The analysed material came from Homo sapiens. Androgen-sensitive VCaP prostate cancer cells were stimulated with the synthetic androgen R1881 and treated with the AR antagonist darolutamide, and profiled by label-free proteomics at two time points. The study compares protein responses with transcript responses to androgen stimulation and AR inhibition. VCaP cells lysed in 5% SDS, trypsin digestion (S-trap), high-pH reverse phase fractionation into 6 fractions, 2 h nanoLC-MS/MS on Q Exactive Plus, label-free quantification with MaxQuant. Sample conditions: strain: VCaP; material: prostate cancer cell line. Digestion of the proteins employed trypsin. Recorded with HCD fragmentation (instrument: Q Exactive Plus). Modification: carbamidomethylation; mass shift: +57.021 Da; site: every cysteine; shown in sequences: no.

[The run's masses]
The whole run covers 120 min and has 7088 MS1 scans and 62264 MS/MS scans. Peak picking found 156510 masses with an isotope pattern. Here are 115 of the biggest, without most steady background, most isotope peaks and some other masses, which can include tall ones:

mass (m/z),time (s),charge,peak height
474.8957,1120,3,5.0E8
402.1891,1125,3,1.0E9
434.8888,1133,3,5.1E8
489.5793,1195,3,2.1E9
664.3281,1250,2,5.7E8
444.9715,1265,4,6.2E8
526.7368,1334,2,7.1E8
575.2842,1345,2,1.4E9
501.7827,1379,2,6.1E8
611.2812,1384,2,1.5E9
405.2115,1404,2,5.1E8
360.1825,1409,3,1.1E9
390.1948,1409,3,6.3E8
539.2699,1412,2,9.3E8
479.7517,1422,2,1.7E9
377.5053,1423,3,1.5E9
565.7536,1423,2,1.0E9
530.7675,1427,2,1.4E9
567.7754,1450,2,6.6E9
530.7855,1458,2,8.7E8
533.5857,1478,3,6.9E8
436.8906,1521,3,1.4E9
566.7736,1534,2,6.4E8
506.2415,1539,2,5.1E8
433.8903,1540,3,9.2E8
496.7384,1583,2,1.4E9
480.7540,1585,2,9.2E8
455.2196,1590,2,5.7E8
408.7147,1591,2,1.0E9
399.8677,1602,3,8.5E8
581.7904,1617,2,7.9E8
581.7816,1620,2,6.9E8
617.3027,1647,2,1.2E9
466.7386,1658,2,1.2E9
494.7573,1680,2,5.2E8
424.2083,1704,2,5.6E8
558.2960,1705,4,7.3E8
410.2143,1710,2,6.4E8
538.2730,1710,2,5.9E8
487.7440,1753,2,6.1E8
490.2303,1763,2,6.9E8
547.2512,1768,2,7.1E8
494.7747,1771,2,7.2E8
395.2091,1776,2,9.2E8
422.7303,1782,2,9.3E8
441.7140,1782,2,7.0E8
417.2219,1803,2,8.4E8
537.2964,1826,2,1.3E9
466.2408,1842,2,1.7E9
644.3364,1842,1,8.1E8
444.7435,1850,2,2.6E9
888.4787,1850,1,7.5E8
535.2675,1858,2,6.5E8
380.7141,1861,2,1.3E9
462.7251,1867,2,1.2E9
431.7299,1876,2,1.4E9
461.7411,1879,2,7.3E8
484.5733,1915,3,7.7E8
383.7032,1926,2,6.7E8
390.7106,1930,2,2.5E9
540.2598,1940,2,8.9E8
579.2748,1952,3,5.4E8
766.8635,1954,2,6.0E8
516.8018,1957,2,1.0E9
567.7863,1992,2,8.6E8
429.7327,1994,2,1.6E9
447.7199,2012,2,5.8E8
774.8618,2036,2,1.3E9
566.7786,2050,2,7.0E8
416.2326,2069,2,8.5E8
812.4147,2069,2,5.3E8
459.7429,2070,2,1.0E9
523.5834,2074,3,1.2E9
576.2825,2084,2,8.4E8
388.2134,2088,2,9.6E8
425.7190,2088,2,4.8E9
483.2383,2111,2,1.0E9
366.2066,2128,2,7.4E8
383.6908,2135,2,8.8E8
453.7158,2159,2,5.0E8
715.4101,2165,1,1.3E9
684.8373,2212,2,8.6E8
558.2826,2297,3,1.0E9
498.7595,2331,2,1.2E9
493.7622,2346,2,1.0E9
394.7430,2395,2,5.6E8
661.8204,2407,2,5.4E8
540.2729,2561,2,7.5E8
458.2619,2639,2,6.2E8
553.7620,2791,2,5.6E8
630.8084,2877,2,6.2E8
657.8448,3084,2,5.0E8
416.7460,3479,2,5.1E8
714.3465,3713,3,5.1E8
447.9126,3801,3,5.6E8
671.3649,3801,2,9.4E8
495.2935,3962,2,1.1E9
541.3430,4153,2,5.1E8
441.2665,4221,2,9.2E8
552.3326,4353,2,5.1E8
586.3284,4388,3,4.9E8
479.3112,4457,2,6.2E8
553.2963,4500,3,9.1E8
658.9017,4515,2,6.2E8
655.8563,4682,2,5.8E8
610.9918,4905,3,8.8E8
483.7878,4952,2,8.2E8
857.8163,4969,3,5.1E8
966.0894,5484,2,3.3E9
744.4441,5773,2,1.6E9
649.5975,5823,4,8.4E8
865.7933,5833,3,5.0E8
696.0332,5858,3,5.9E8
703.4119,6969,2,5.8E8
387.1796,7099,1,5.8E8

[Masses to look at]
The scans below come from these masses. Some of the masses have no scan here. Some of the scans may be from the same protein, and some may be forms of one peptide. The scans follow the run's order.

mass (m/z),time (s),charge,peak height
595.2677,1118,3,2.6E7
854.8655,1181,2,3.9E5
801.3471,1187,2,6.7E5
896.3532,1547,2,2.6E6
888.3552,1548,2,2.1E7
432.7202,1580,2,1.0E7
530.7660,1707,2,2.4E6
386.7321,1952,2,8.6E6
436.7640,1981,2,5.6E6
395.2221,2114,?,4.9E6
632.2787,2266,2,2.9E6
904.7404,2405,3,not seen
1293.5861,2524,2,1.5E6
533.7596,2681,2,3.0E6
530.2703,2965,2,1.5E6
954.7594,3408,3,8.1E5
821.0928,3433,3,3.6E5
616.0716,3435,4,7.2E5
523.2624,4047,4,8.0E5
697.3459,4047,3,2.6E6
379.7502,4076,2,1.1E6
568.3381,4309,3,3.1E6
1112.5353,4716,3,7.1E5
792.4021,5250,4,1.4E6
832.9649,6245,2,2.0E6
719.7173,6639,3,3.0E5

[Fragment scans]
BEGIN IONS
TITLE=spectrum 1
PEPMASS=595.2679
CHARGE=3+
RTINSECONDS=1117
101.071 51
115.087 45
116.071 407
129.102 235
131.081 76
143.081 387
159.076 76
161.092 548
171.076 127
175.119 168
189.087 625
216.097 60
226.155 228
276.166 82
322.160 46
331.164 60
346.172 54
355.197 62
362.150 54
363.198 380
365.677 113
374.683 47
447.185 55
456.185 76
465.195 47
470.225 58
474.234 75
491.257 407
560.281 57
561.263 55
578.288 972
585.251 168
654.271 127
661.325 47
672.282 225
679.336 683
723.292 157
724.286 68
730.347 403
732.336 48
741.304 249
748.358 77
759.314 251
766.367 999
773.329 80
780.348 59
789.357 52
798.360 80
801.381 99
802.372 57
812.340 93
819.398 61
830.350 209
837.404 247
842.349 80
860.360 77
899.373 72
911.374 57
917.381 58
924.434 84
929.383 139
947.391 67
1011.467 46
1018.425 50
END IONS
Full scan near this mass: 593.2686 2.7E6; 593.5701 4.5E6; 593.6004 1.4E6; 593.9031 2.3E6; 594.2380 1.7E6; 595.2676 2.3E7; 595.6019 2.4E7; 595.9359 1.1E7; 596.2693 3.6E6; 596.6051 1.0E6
Peak labels: immonium Q (101.071); SA-CO internal (131.081); SA internal (159.076); a2 (161.092); b2-H2O (171.076); y1 (175.119); b2 (189.087); SQ internal (216.097); PK internal (226.155); y2 (276.166); y6-H2O++ (331.164); y3-NH3 (346.172); PKE internal (355.197); y3 (363.198); y7-H2O++ (374.683); b9-H2O++ (465.195); PKED internal (470.225); y4-NH3 (474.234); y4 (491.257); y5-H2O (560.281); y5-NH3 (561.263); y5 (578.288); PKEDD internal (585.251); y6-H2O (661.325); PKEDDS internal (672.282); y6 (679.336); y7-H2O (748.358); y7 (766.367); b7 (773.329); y15-H2O++ (789.357); y15++ (798.360); y8-H2O (819.398); y8 (837.404); b8-H2O (842.349); b8 (860.360); y9 (924.434); b9-H2O (929.383); b9 (947.391); y10 (1011.467); b10 (1018.425)
Match: STPKEDDSSASTSQSTR [confident, 99%]
Protein: Eukaryotic translation initiation factor 4B (EIF4B, P23588)

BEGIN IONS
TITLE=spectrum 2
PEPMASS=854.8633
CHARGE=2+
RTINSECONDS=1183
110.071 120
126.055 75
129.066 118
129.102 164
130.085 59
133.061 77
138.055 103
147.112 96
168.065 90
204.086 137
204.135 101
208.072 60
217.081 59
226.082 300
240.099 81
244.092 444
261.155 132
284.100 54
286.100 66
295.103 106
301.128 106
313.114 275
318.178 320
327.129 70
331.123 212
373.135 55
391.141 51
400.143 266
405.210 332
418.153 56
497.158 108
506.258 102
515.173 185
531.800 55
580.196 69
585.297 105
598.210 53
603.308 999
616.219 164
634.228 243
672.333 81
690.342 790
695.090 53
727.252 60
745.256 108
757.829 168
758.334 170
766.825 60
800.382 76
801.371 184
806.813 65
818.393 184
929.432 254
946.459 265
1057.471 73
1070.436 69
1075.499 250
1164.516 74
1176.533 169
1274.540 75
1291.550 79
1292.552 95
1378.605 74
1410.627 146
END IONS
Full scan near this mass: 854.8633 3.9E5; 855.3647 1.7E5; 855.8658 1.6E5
Peak labels: y1-H2O (129.102); y1-NH3 (130.085); y1 (147.112); y2 (204.135); DT internal (217.081); b2-H2O (226.082); b2 (244.092); y3 (261.155); b3-H2O (313.114); y4 (318.178); b3 (331.123); b4-H2O (400.143); y5 (405.210); b4 (418.153); y6 (506.258); b5-H2O (515.173); y7-H2O (585.297); y7 (603.308); b6-H2O (616.219); b6 (634.228); y8-H2O (672.333); y8 (690.342); b7-H2O (745.256); y9-H2O (800.382); y9-NH3 (801.371); y9 (818.393); y10-NH3 (929.432); y10 (946.459); y11-H2O (1057.471); y11 (1075.499); y12 (1176.533); y13-NH3 (1274.540); y14 (1378.605)
Match: [Formyl]-SQSSDTEQQSPTSGGGK [fairly confident, 90%]
Protein: Eukaryotic translation initiation factor 4B (EIF4B, P23588)

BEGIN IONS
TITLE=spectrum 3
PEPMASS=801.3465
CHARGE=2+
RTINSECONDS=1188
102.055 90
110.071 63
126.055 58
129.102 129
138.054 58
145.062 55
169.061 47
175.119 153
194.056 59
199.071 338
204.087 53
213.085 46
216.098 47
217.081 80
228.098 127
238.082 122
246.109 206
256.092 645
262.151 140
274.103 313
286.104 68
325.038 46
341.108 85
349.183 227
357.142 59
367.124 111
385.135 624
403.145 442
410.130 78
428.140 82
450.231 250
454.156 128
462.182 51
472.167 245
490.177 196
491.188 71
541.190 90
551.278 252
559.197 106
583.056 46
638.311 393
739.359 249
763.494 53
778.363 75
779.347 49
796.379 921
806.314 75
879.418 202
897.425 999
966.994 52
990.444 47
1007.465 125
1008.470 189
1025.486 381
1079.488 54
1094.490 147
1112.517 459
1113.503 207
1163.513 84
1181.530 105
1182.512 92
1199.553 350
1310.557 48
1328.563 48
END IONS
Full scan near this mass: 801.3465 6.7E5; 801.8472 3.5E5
Peak labels: a1 (102.055); GS internal (145.062); b2-H2O (169.061); y1 (175.119); SE-H2O internal (199.071); SQ internal (216.098); SE internal (217.081); a3 (246.109); b3-H2O (256.092); y2 (262.151); b3 (274.103); y3 (349.183); b4-H2O (385.135); b4 (403.145); y4 (450.231); a5 (462.182); b5-H2O (472.167); b5 (490.177); y5 (551.278); b6-H2O (559.197); y6 (638.311); y7 (739.359); y8-H2O (778.363); y8-NH3 (779.347); y8 (796.379); b8 (806.314); y9-H2O (879.418); y9 (897.425); y10-H2O (1007.465); y10 (1025.486); y11 (1112.517); y12-H2O (1181.530); y12-NH3 (1182.512); y12 (1199.553)
Match: [Formyl]-TGSESSQTGTSTTSSR [fairly confident, 90%]
Protein: Eukaryotic translation initiation factor 4B (EIF4B, P23588)

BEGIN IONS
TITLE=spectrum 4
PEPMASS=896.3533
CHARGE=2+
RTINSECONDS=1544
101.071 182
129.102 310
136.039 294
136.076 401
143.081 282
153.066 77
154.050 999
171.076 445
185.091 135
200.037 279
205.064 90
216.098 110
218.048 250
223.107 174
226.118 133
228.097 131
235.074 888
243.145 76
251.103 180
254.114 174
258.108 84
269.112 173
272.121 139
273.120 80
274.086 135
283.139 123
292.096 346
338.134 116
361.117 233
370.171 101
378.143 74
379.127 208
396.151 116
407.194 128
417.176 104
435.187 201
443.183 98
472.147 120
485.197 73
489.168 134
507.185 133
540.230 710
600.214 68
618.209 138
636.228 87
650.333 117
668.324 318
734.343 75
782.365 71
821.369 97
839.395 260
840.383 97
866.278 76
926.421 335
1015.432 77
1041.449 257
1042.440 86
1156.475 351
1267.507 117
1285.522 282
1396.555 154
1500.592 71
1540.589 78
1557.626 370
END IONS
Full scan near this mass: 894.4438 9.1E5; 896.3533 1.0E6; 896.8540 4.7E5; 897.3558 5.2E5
Peak labels: immonium Q (101.071); immonium Y (136.076); b2-CH4SO (171.076); PS internal (185.091); M[Oxidation]G internal (205.064); SQ internal (216.098); b3-CH4SO (228.097); b2 (235.074); NK internal (243.145); y2-H2O (251.103); QE internal (258.108); y2 (269.112); GSQ internal (273.120); b3-H2O (274.086); b3 (292.096); y3-H2O (338.134); b4-H2O (361.117); b4 (379.127); PSSY internal (435.187); b5 (507.185); y5 (540.230); b6 (636.228); y6 (668.324); y7 (782.365); y8-H2O (821.369); y8 (839.395); b8 (866.278); y9 (926.421); y10 (1041.449); y11 (1156.475); y12-H2O (1267.507); y12 (1285.522); y13-NH3 (1396.555); y14 (1500.592); y15-NH3 (1540.589); y15 (1557.626)
Match: SM[Oxidation]GSQEDDSGNKPSSYS [confident, 99%]
Protein: COP9 signalosome complex subunit 3 (COPS3, Q9UNS2)

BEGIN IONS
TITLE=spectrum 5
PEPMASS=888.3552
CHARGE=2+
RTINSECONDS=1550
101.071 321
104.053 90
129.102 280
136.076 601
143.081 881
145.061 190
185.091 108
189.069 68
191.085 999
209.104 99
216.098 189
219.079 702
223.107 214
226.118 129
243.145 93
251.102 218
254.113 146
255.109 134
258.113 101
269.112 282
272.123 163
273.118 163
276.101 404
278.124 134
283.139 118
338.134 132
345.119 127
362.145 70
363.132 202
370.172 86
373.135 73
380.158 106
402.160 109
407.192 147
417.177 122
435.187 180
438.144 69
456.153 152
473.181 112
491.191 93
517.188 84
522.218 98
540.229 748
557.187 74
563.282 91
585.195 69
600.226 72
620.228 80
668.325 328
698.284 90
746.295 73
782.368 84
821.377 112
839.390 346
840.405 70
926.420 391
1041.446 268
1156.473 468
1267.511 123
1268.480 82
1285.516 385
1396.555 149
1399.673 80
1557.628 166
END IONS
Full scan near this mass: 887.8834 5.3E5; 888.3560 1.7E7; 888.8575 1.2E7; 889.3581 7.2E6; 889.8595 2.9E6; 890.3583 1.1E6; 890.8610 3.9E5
Against scan 4, this peptide measures about 16.00 Da lighter. Shared peaks include scan 4's y6, y7, y8, y9, y10, y11, y12 and y15. Moved by the same mass: that scan's b2 to 219.079, b3 to 276.101, b4 to 363.132, b5 to 491.191, b6 to 620.228.
Peak labels: immonium Q (101.071); immonium M (104.053); immonium Y (136.076); GS internal (145.061); PS internal (185.091); MG internal (189.069); a2 (191.085); SQ internal (216.098); b2 (219.079); NK internal (243.145); y2-H2O (251.102); PSS-H2O internal (254.113); GSQ-H2O internal (255.109); y2 (269.112); PSS internal (272.123); GSQ internal (273.118); b3 (276.101); y3-H2O (338.134); b4-H2O (345.119); b4 (363.132); QED internal (373.135); GSQE internal (402.160); PSSY internal (435.187); b5-H2O (473.181); b5 (491.191); y5-H2O (522.218); y5 (540.229); b6 (620.228); y6 (668.325); y13-H2O++ (698.284); y7 (782.368); y8-H2O (821.377); y8 (839.390); y9 (926.420); y10 (1041.446); y11 (1156.473); y12-H2O (1267.511); y12-NH3 (1268.480); y12 (1285.516); y13-NH3 (1396.555); y15 (1557.628)
Match: SMGSQEDDSGNKPSSYS [confident, 99%]
Protein: COP9 signalosome complex subunit 3 (COPS3, Q9UNS2)

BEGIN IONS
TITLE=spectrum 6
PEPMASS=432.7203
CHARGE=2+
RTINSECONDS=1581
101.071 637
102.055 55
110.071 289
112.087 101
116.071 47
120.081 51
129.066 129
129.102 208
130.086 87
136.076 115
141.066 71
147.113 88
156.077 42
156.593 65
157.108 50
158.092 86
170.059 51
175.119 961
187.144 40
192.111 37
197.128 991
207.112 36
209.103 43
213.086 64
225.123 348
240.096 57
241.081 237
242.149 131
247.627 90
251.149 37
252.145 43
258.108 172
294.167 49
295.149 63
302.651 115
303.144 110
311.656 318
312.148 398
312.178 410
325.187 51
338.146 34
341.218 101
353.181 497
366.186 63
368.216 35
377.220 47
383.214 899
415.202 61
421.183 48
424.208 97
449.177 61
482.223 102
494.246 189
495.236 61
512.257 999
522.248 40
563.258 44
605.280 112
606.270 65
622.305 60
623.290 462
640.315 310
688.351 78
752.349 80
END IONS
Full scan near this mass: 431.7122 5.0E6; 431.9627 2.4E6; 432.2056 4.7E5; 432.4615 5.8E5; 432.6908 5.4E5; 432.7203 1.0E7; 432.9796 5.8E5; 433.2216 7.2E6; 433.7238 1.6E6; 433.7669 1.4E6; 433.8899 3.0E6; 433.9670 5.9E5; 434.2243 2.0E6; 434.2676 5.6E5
Peak labels: immonium Q (101.071); immonium E (102.055); immonium H (110.071); immonium R-NH3 (112.087); y1-H2O (157.108); y1-NH3 (158.092); y1 (175.119); a2 (197.128); b2-H2O (207.112); AH internal (209.103); b2 (225.123); QE-H2O internal (240.096); LQ internal (242.149); y4-H2O++ (247.627); QE internal (258.108); y2-H2O (294.167); y2-NH3 (295.149); y5-H2O++ (311.656); y5-NH3++ (312.148); y2 (312.178); a3 (325.187); EAH internal (338.146); b3 (353.181); y3-NH3 (366.186); y3 (383.214); p-NH3++ (424.208); b4 (482.223); y4-H2O (494.246); y4 (512.257); y5-H2O (622.305); y5-NH3 (623.290); y5 (640.315)
Match: [Gln->pyro-Glu]-QLQEAHR [confident, 99%]
Protein: Utrophin (UTRN, P46939)

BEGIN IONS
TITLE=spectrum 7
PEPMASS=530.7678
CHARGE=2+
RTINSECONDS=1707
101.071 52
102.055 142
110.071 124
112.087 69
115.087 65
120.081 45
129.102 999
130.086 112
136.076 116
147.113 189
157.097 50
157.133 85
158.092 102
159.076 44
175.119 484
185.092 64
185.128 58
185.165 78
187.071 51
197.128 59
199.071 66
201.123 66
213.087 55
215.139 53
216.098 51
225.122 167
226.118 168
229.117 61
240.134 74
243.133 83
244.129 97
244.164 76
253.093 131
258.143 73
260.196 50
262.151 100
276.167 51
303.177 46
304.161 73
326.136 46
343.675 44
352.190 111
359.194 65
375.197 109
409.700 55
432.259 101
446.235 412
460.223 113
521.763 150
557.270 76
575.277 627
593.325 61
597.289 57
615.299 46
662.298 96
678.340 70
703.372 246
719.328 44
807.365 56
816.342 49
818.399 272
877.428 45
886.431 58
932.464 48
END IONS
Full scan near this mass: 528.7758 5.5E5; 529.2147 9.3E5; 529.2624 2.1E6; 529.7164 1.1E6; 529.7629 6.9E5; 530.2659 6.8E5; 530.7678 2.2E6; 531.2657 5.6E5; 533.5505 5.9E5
Peak labels: immonium E (102.055); immonium R-NH3 (112.087); y1-NH3 (158.092); y1 (175.119); a2 (215.139); b2-H2O (225.122); KE-H2O internal (240.134); b2 (243.133); DK internal (244.129); KE internal (258.143); y2 (304.161); b6++ (343.675); y6++ (352.190); y3 (375.197); y7++ (409.700); y4 (446.235); y8++ (460.223); p-H2O++ (521.763); y5-H2O (557.270); y5 (575.277); b5-H2O (597.289); b5 (615.299); y6 (703.372); y7 (818.399)
Match: [Formyl]-ITDKEAAER [fairly confident, 90%]
Protein: Regulation of nuclear pre-mRNA domain-containing protein 1B (RPRD1B, Q9NQG5)

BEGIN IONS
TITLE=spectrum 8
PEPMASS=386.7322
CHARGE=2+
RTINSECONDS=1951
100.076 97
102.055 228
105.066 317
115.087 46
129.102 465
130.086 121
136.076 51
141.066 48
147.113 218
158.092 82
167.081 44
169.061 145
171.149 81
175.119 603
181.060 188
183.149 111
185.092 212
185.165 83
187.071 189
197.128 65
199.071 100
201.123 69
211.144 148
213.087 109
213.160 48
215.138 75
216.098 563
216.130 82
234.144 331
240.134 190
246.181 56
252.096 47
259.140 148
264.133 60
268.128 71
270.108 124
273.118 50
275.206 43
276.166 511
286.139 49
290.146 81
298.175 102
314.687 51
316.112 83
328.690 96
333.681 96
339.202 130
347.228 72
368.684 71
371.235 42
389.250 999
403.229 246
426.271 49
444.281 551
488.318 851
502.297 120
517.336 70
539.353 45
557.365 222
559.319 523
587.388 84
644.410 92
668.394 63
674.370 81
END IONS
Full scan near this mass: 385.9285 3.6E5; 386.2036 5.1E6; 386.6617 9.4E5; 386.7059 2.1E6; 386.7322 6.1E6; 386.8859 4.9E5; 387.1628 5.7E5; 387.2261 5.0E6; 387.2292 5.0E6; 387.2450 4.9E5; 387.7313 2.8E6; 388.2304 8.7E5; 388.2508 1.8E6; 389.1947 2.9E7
Peak labels: y1-H2O (129.102); y1-NH3 (130.086); y1 (147.113); b2-NH3 (199.071); b2 (216.098); y2 (234.144); PLS internal (298.175); QIP internal (339.202); y3 (347.228); y4-H2O (426.271); y4 (444.281); y5-H2O (539.353); y5 (557.365); y6-NH3 (668.394)
Match: SQIPLSK [fairly confident, 90%]
Protein: X-ray repair cross-complementing protein 5 (XRCC5, P13010)
Apparently also in the isolation window: DPGVLDR (2+), giving y1 (175.119); b2 (213.087); b3 (270.108); y2 (290.146); y3 (403.229); y4 (502.297); y5 (559.319)

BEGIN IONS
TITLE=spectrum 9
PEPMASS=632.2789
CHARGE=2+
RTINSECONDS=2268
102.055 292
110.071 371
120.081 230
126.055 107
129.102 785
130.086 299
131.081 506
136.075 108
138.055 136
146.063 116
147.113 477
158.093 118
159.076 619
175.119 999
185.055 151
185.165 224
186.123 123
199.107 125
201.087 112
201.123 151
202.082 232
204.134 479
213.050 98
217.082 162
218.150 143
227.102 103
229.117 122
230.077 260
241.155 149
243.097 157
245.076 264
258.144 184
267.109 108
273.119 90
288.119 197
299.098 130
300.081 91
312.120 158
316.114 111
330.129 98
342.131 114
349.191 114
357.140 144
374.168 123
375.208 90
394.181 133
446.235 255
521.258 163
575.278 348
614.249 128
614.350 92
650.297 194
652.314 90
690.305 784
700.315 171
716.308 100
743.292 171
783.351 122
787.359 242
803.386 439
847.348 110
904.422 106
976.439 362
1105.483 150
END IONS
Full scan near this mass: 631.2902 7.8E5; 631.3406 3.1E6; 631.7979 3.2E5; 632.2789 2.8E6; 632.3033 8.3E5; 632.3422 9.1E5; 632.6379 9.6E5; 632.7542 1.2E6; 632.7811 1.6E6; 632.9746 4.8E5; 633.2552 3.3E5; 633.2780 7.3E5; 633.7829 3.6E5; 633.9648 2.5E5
Peak labels: immonium E (102.055); immonium H (110.071); immonium F (120.081); y1-H2O (129.102); y1-NH3 (130.086); y1 (147.113); y2-H2O (186.123); y2 (204.134); b2 (243.097); TEG internal (288.119); b3-H2O (312.120); b3 (330.129); y7++ (394.181); y5 (521.258); y6 (650.297); b6 (743.292); y7 (787.359)
Match: [Formyl]-VDSFHESTEGK [fairly confident, 90%]
Protein: U4/U6 small nuclear ribonucleoprotein Prp31 (PRPF31, Q8WWY3)

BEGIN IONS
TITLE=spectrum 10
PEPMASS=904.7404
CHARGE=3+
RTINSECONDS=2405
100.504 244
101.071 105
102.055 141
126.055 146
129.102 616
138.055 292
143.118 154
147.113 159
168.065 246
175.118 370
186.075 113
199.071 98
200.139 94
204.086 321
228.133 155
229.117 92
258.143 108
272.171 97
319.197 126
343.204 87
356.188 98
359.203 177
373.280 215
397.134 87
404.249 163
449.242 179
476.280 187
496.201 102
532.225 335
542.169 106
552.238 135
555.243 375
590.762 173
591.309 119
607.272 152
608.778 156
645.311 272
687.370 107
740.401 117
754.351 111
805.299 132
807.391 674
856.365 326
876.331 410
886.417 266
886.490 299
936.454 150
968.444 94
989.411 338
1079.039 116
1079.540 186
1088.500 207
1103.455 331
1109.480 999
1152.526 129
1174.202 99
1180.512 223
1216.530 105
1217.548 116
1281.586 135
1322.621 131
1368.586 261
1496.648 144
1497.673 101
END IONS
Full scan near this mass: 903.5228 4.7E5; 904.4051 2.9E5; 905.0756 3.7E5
Peak labels: immonium Q (101.071); immonium E (102.055); y1 (175.118); b2 (258.143); y2 (272.171); NIQ internal (356.188); y3 (359.203); b9++ (552.238); y9++ (555.243); y10++ (590.762); b10++ (608.778); y6 (754.351); b6 (805.299); b7 (876.331); b8 (989.411); b9 (1103.455); y9 (1109.480); y10 (1180.512); b10 (1216.530); y11 (1281.586); y12 (1368.586); y13 (1496.648)
Match: KECEEEAINIQSTAPEEEHESPR [confident, 99%]
Protein: Utrophin (UTRN, P46939)

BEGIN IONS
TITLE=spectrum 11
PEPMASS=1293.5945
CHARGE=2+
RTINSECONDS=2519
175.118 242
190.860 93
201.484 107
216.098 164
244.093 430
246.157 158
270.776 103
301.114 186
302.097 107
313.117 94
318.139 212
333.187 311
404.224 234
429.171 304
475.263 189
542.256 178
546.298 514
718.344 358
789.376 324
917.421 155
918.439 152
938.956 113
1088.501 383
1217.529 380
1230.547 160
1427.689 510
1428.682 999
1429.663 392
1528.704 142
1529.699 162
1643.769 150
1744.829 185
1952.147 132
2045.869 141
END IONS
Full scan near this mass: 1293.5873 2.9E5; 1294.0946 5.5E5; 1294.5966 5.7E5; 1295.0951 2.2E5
Peak labels: y1 (175.118); a2 (216.098); b2 (244.093); y2 (246.157); b3 (301.114); y3 (333.187); y4 (404.224); b4 (429.171); y5 (475.263); b5 (542.256); y6 (546.298); y8 (718.344); y9 (789.376); y12 (1088.501); y13 (1217.529); y15 (1427.689); y17 (1643.769); y18 (1744.829)
Match: NEGQLNGETN[Deamidated]TPIEGNQAGDAAASAR [leaning, 80%]; NEGQLN[Deamidated]GETNTPIEGNQAGDAAASAR [doubtful, 10%]; NEGQLNGETNTPIEGNQAGDAAASAR selected as M+1 [doubtful, 10%]
Protein: Protein SON (SON, P18583)

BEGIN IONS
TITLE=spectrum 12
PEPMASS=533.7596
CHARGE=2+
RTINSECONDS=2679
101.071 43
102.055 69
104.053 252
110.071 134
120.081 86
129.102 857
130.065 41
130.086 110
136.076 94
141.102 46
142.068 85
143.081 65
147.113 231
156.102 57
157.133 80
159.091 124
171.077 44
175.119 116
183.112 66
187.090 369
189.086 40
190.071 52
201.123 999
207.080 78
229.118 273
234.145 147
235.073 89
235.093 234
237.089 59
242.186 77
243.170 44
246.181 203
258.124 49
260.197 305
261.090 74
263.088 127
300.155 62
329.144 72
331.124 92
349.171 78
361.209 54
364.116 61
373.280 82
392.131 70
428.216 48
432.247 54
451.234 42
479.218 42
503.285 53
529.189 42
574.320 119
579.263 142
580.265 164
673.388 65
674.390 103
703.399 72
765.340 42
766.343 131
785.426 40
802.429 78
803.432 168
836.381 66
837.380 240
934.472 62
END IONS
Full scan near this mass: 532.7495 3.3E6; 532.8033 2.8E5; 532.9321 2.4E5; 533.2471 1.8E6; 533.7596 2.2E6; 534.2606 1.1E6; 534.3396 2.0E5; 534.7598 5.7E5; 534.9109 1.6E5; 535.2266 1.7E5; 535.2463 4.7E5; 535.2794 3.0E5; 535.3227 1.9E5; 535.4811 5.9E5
Peak labels: immonium Q (101.071); immonium E (102.055); immonium M (104.053); b2-CH4SO (171.077); a2 (207.080); b2 (235.073); y2-H2O (242.186); y2-NH3 (243.170); y2 (260.197); b3 (364.116); y3 (373.280); y8-H2O++ (451.234); y6 (703.399)
Match: M[Oxidation]SESQDIKL [leaning, 75%]; MMSPTGSNLK selected as M+1 [doubtful, 10%]
Protein: Bone morphogenetic protein receptor type-1B (BMPR1B, O00238), if the peptide is right
Apparently also in the isolation window: MMEVAAADVK (2+), giving y1 (147.113); y2 (246.181); b2 (263.088); y3 (361.209); b3 (392.131); y4 (432.247); y5 (503.285); y6 (574.320); y7 (673.388); y8 (802.429)

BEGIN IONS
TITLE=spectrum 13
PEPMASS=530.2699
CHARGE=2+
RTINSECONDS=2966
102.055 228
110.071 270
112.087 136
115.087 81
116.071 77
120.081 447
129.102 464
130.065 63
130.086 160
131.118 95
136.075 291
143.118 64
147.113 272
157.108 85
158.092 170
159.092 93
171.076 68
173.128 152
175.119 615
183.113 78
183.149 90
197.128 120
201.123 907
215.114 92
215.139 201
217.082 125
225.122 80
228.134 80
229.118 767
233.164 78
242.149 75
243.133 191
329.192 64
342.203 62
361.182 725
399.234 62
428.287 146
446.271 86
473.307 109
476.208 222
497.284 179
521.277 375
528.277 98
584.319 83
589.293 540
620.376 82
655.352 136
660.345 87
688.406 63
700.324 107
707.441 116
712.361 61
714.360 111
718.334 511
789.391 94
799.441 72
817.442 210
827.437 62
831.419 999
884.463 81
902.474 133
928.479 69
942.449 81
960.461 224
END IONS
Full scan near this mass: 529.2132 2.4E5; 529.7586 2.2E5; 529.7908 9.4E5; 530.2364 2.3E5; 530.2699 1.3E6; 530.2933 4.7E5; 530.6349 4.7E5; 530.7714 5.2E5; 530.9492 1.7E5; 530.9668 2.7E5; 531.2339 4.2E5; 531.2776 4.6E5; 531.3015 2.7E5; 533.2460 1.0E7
Peak labels: immonium E (102.055); immonium R-NH3 (112.087); y1-H2O (157.108); y1-NH3 (158.092); y1 (175.119); a2 (201.123); EL-CO internal (215.139); EL-H2O internal (225.122); b2 (229.118); EL internal (243.133); b3 (342.203); y3 (361.182); y4 (476.208); y5 (589.293); y6-H2O (700.324); y6 (718.334); y7 (831.419); y8-H2O (942.449); y8 (960.461)
Match: VELELDGER [confident, 99%]
Protein: Diacylglycerol kinase epsilon (DGKE, P52429)
Apparently also in the isolation window: RLEEWLGR (2+), giving b3 (399.234); b4 (528.277); y5 (660.345); b5 (714.360); y6 (789.391); b6 (827.437); b7 (884.463); y7 (902.474)

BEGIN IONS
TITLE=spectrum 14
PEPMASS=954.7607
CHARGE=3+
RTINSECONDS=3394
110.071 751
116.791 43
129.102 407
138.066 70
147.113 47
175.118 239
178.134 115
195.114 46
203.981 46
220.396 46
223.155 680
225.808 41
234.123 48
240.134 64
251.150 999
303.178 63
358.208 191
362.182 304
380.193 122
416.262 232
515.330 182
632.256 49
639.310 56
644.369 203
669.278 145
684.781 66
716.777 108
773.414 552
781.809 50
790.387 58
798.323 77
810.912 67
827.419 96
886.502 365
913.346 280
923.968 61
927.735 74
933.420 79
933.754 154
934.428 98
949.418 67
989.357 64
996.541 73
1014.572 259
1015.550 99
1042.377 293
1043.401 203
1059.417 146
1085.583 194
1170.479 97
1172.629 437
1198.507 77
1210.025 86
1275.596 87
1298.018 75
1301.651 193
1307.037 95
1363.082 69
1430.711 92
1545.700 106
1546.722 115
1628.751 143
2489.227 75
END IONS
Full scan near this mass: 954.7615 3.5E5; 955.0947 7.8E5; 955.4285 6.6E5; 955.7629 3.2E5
Peak labels: immonium H (110.071); y1 (175.118); a2 (223.155); b2 (251.150); y2 (303.178); b3-H2O (362.182); b3 (380.193); y3 (416.262); y4 (515.330); y5 (644.369); b6 (669.278); b12++ (716.777); y6 (773.414); b7 (798.323); y7 (886.502); b8 (913.346); p-CH4SO+++ (933.420); p-CH4SO+++ iso1 (933.754); y8-H2O (996.541); y8 (1014.572); b9 (1042.377); y9 (1085.583); b10 (1170.479); y10 (1172.629); y20++ (1198.507); y11 (1301.651); y23++ (1363.082); y12 (1430.711)
Match: HLESSDEDEKM[Oxidation]DEESAQIEEVLQR [confident, 99%]
Protein: Utrophin (UTRN, P46939)

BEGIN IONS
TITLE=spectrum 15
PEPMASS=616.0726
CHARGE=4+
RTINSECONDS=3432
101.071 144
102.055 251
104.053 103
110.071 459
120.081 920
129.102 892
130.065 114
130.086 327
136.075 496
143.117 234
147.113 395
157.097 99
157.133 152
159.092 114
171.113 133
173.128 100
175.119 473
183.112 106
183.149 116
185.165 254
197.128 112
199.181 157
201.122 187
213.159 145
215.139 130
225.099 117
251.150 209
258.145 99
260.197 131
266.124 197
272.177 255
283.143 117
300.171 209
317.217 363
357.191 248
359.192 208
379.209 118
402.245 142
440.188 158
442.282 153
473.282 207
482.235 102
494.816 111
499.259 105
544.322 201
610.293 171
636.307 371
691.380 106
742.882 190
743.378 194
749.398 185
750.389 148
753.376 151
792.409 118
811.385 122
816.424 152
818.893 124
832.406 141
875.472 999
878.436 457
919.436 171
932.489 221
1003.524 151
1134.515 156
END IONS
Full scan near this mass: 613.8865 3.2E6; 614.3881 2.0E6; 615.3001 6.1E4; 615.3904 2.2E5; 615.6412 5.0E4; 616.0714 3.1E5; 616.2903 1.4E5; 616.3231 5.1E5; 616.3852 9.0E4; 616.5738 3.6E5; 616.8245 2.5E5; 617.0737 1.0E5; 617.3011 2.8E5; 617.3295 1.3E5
Peak labels: immonium Q (101.071); immonium E (102.055); immonium H (110.071); immonium F (120.081); y1 (175.119); b2 (251.150); GIS internal (258.145); b3 (379.209); y3 (402.245); SSHQ internal (440.188); y4 (473.282); y5 (544.322); b5 (636.307); y6 (691.380); y14++ (742.882); y14++ iso1 (743.378); b6 (749.398); y15++ (792.409); y8 (875.472); b7 (878.436); y9 (1003.524)
Match: IHQQELEVGISSHQPSFAALNR [confident, 99%]
Protein: Utrophin (UTRN, P46939)

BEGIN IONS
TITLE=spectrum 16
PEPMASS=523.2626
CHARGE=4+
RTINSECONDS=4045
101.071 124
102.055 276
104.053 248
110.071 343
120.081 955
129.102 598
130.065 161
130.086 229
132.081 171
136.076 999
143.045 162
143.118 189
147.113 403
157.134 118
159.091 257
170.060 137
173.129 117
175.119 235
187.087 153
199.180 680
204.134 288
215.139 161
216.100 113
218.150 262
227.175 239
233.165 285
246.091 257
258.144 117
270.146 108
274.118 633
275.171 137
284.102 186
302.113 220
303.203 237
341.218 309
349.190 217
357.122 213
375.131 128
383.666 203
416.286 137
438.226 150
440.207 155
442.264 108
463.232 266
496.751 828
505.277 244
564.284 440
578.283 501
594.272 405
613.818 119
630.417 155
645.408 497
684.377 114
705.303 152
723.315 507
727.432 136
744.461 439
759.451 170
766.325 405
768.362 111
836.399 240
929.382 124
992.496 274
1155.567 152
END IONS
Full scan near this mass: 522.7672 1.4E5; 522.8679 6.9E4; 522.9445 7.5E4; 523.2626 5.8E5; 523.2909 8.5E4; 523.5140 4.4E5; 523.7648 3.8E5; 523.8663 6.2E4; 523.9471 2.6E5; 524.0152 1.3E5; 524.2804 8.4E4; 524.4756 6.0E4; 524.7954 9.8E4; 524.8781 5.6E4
Peak labels: immonium E (102.055); immonium M (104.053); immonium H (110.071); immonium F (120.081); y1-H2O (129.102); y1-NH3 (130.086); immonium Y (136.076); y1 (147.113); a2 (199.180); y2 (218.150); b2 (227.175); MN internal (246.091); y3 (349.190); EMN-H2O internal (357.122); EMN internal (375.131); y4 (463.232); b9++ (496.751); b10++ (578.283); y5 (594.272); y6-H2O (705.303); y6 (723.315); y7 (836.399); b9 (992.496); b10 (1155.567)
Match: LLGFHTHADYVLEMNMAK [confident, 99%]
Protein: Thimet oligopeptidase (THOP1, P52888)

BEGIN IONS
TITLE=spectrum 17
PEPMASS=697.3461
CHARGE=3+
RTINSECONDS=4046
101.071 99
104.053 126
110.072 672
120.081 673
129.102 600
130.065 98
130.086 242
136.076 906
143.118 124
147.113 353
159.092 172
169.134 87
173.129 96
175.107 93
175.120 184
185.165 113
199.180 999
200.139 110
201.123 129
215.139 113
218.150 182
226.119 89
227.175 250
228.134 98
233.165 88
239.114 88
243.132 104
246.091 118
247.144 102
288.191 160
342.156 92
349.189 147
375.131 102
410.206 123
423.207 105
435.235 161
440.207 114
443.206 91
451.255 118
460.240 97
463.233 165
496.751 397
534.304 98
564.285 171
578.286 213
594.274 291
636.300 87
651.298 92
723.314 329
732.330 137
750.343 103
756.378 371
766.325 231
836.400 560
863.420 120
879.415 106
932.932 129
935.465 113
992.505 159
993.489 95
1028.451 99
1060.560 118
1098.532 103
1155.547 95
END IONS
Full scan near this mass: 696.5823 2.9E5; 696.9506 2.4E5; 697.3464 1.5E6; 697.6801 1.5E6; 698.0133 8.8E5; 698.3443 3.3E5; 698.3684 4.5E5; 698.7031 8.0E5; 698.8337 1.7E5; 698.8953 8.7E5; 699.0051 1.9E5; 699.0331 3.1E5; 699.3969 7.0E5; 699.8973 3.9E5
Same neutral mass as scan 16, at another charge and at about the same time. The peaks in common include scan 16's b10++, y1, y2, y3, y4, y5, y6 and y7.
Peak labels: immonium M (104.053); immonium H (110.072); immonium F (120.081); y1-H2O (129.102); y1-NH3 (130.086); immonium Y (136.076); y1 (147.113); a2 (199.180); y2-H2O (200.139); y2-NH3 (201.123); LE-CO internal (215.139); y2 (218.150); b2 (227.175); HT internal (239.114); LE internal (243.132); MN internal (246.091); GFH internal (342.156); y3 (349.189); EMN internal (375.131); GFHT internal (443.206); y4 (463.233); b9++ (496.751); b10++ (578.286); y5 (594.274); y6 (723.314); y7 (836.400); y8 (935.465); b9 (992.505); y9 (1098.532); b10 (1155.547)
Match: LLGFHTHADYVLEMNMAK [confident, 99%]
Protein: Thimet oligopeptidase (THOP1, P52888)

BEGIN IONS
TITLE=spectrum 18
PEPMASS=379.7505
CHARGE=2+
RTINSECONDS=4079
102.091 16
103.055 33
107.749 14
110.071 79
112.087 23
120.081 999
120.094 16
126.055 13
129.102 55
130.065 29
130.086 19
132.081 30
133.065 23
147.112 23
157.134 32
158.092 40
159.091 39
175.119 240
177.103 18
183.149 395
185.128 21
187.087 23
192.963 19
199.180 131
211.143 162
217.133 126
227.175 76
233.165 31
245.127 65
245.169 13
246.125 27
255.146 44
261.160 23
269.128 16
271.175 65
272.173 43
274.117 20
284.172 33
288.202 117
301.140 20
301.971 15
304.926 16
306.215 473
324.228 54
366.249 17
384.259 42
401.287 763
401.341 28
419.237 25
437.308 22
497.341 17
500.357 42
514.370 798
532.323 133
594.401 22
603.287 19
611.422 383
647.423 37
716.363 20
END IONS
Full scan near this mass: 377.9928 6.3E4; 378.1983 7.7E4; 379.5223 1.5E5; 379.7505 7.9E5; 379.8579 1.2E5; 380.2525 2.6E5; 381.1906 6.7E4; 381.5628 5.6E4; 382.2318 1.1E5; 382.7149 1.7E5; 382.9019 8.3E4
Peak labels: immonium R-NH3 (112.087); y1-NH3 (158.092); y1 (175.119); y2-NH3 (245.127); b3 (271.175); b4-H2O (366.249); b4 (384.259); b5 (497.341)
Match: KAALLSR [tentative, 50%]; AATIILR selected as M+1 [doubtful, 20%]
Protein: Mitochondria-eating protein (SPATA18, Q8TC71), if the peptide is right

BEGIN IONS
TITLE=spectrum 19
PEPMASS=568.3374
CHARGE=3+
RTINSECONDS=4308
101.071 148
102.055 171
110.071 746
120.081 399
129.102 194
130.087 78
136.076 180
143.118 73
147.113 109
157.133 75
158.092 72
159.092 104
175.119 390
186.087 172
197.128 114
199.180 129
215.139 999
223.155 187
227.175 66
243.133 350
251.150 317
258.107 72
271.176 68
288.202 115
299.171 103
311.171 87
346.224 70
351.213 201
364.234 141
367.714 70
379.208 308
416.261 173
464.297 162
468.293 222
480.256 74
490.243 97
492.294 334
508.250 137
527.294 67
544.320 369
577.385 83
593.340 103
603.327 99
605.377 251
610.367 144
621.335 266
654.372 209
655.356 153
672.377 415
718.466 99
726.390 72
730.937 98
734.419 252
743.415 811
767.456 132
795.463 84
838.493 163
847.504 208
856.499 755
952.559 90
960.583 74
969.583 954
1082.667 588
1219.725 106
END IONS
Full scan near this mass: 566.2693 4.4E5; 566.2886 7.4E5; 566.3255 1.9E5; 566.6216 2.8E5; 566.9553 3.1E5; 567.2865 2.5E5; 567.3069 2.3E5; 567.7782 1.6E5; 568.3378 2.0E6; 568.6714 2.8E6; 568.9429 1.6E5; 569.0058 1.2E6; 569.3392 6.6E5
Peak labels: immonium Q (101.071); immonium E (102.055); immonium H (110.071); y1-NH3 (158.092); y1 (175.119); LL-CO internal (199.180); a2 (215.139); LH-CO internal (223.155); LL internal (227.175); b2 (243.133); LH internal (251.150); EGA internal (258.107); y2-NH3 (271.176); y2 (288.202); b6++ (311.171); LHL internal (364.234); b7++ (367.714); GALH internal (379.208); y3 (416.261); y4-NH3 (527.294); y4 (544.320); a6 (593.340); b6-H2O (603.327); y10++ (610.367); b6 (621.335); y5-NH3 (655.356); y5 (672.377); y6-NH3 (726.390); y13++ (730.937); b7 (734.419); y6 (743.415); y14++ (795.463); b8 (847.504); y7 (856.499); y8-NH3 (952.559); b9 (960.583); y8 (969.583); y9 (1082.667); y10 (1219.725)
Match: LEGALHLLLAQQQLR [confident, 99%]
Protein: RBBP8 N-terminal-like protein (RBBP8NL, Q8NC74)

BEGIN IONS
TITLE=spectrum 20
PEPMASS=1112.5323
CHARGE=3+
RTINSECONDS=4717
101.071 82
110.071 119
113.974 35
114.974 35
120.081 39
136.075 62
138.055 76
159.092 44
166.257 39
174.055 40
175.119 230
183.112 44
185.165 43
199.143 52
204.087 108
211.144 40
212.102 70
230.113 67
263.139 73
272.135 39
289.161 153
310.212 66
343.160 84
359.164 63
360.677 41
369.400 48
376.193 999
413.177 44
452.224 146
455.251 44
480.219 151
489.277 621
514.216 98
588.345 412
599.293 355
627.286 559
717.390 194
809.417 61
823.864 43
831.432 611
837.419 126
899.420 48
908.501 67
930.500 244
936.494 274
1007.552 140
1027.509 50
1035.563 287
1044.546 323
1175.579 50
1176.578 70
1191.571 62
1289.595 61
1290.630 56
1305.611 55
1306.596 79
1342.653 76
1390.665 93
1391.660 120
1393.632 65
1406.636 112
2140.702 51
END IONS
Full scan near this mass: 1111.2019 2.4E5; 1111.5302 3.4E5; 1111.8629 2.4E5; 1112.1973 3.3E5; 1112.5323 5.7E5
Peak labels: no assignments
Match: not identified

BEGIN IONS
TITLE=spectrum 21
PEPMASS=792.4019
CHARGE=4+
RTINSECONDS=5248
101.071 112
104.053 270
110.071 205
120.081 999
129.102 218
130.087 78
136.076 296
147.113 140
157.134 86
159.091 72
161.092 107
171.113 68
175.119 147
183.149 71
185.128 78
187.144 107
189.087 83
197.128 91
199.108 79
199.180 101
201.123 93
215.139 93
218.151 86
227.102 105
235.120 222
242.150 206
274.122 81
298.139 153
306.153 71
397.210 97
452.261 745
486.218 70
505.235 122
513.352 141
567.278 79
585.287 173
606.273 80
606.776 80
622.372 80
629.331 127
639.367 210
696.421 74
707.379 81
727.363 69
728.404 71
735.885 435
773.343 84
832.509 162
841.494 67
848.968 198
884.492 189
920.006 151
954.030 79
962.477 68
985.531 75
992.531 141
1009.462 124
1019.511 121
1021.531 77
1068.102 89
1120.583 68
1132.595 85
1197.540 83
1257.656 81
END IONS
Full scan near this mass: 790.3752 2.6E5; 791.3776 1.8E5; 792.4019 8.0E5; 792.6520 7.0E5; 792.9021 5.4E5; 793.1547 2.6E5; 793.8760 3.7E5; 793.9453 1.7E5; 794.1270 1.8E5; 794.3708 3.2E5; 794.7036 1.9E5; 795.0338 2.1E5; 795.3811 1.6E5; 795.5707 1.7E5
Peak labels: immonium Q (101.071); immonium M (104.053); immonium H (110.071); immonium F (120.081); y1-H2O (129.102); y1-NH3 (130.087); immonium Y (136.076); y1 (147.113); AL-CO internal (157.134); a2 (161.092); AV internal (171.113); AL internal (185.128); b2 (189.087); PE-CO internal (199.108); y2-NH3 (201.123); y2 (218.151); PE internal (227.102); PH internal (235.120); AMA internal (274.122); PEA internal (298.139); PHA internal (306.153); PEAV internal (397.210); y4 (452.261); b5 (486.218); b6-H2O (567.278); b6 (585.287); y6 (622.372); y11++ (629.331); y13++ (707.379); y14-NH3++ (727.363); y14++ (735.885); y8 (832.509); y16++ (848.968); y17++ (884.492); y18++ (920.006); y19++ (985.531); y9 (992.531); y10 (1120.583); b12 (1197.540); y11 (1257.656)
Match: TSPEAVSGYSFAMAALLGGVHQCPLGIPHAK [confident, 99%]
Protein: HEAT repeat-containing protein 5B (HEATR5B, Q9P2D3)

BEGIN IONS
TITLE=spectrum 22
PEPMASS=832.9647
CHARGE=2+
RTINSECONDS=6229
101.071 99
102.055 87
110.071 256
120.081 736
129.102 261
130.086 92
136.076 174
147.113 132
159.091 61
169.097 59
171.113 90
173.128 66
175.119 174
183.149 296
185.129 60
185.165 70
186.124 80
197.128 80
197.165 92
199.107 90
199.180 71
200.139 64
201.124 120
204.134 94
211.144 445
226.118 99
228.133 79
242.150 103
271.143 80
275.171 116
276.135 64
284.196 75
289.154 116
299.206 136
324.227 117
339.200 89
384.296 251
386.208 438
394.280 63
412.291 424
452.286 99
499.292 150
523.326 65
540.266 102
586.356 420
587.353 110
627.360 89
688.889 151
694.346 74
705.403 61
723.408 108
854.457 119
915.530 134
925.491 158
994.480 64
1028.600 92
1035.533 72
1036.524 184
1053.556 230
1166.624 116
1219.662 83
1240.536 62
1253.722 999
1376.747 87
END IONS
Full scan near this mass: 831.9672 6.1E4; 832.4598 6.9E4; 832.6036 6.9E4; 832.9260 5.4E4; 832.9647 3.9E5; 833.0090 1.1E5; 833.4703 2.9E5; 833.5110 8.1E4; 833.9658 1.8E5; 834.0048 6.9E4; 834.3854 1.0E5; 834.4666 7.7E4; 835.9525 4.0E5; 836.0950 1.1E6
Peak labels: immonium Q (101.071); immonium H (110.071); immonium F (120.081); y1-H2O (129.102); y1-NH3 (130.086); y1 (147.113); y2-H2O (186.124); y2 (204.134); LAG internal (242.150); b2-H2O (271.143); y3 (275.171); b2 (289.154); PLI internal (324.227); b3 (386.208); PLIQ internal (452.286); b4 (499.292); PLIQA internal (523.326); y6 (586.356); y13++ (688.889); y7-H2O (705.403); y7 (723.408); y8 (854.457); y9 (925.491); y10-H2O (1035.533); y10-NH3 (1036.524); y10 (1053.556); y11 (1166.624)
Match: [Formyl]-LFPLIQAMHPTLAGK [fairly confident, 90%]
Protein: Polyadenylate-binding protein 1 (PABPC1, P11940) (or a close relative)

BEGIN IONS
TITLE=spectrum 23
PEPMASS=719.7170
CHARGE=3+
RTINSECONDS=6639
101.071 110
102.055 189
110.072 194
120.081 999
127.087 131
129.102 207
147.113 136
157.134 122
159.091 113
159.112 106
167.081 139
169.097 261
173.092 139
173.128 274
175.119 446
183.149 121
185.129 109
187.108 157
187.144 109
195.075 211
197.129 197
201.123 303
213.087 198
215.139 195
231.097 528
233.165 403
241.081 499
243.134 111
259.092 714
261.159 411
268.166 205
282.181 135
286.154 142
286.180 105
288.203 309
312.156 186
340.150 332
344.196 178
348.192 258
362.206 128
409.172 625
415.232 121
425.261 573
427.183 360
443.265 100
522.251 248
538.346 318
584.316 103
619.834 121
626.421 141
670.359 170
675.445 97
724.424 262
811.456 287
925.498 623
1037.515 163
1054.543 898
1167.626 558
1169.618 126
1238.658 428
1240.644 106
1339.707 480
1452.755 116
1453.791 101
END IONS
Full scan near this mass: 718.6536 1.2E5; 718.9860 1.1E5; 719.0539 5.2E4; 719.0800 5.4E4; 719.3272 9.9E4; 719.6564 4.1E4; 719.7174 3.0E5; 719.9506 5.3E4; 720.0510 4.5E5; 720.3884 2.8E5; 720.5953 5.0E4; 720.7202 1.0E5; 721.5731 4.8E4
Peak labels: a1 (102.055); immonium H (110.072); immonium F (120.081); AI-CO internal (157.134); immonium W (159.091); VS-CO internal (159.112); VS-H2O internal (169.097); TA internal (173.092); SL-CO internal (173.128); y1 (175.119); AI internal (185.129); VS internal (187.108); LT-CO internal (187.144); LT-H2O internal (197.129); SL internal (201.123); LT internal (215.139); a2 (231.097); LF-CO internal (233.165); b2-H2O (241.081); IE internal (243.134); b2 (259.092); LF internal (261.159); y2 (288.203); b3-H2O (340.150); FLT-H2O internal (344.196); SLF internal (348.192); FLT internal (362.206); y3 (425.261); b4-H2O (427.183); y4 (538.346); y9++ (584.316); y10++ (619.834); y11++ (670.359); y5 (724.424); y6 (811.456); y7 (925.498); y8-NH3 (1037.515); y8 (1054.543); y9 (1167.626); y10 (1238.658); y11 (1339.707)
Match: EEVSLFLTAIENSWIHLR [confident, 99%]
Protein: RNA N(6)-adenosine-methyltransferase METTL16 (METTL16, Q86W50)

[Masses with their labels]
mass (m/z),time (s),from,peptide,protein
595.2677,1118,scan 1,STPKEDDSSASTSQSTR,EIF4B
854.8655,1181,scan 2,[Formyl]-SQSSDTEQQSPTSGGGK,EIF4B
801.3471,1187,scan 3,[Formyl]-TGSESSQTGTSTTSSR,EIF4B
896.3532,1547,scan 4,SM[Oxidation]GSQEDDSGNKPSSYS,COPS3
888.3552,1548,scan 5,SMGSQEDDSGNKPSSYS,COPS3
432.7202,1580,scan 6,[Gln->pyro-Glu]-QLQEAHR,UTRN
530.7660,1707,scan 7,[Formyl]-ITDKEAAER,RPRD1B
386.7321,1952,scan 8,SQIPLSK,XRCC5
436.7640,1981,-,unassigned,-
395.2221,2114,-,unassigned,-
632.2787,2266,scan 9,[Formyl]-VDSFHESTEGK,PRPF31
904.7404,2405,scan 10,KECEEEAINIQSTAPEEEHESPR,UTRN
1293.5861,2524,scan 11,NEGQLNGETN[Deamidated]TPIEGNQAGDAAASAR (modification uncertain),SON
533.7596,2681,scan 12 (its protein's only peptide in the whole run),M[Oxidation]SESQDIKL (uncertain),"BMPR1B, if the peptide is right (rests on one peptide)"
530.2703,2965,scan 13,VELELDGER,DGKE
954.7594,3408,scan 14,HLESSDEDEKM[Oxidation]DEESAQIEEVLQR,UTRN
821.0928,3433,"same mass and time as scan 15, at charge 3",IHQQELEVGISSHQPSFAALNR,UTRN
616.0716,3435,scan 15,IHQQELEVGISSHQPSFAALNR,UTRN
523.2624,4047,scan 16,LLGFHTHADYVLEMNMAK,THOP1
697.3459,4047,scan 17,LLGFHTHADYVLEMNMAK,THOP1
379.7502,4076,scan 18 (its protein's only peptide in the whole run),KAALLSR (only a guess),"SPATA18, if the peptide is right (rests on one peptide)"
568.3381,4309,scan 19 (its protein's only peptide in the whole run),LEGALHLLLAQQQLR,RBBP8NL (rests on one peptide)
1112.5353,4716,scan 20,unassigned,-
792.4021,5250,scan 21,TSPEAVSGYSFAMAALLGGVHQCPLGIPHAK,HEATR5B
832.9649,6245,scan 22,[Formyl]-LFPLIQAMHPTLAGK,PABPC1 (or a close relative)
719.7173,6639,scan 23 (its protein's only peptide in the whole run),EEVSLFLTAIENSWIHLR,METTL16 (rests on one peptide)

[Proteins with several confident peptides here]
- Scans 1, 2 and 3: 3 peptides of Eukaryotic translation initiation factor 4B (EIF4B, P23588). These scans cover residues 340-356, 420-435 and 495-511 of its 611 residues.
- Scans 6, 10, 14 and 15: 4 peptides of Utrophin (UTRN, P46939). These scans cover residues 275-297, 1792-1815, 2016-2037 and 2794-2800 of its 3433 residues.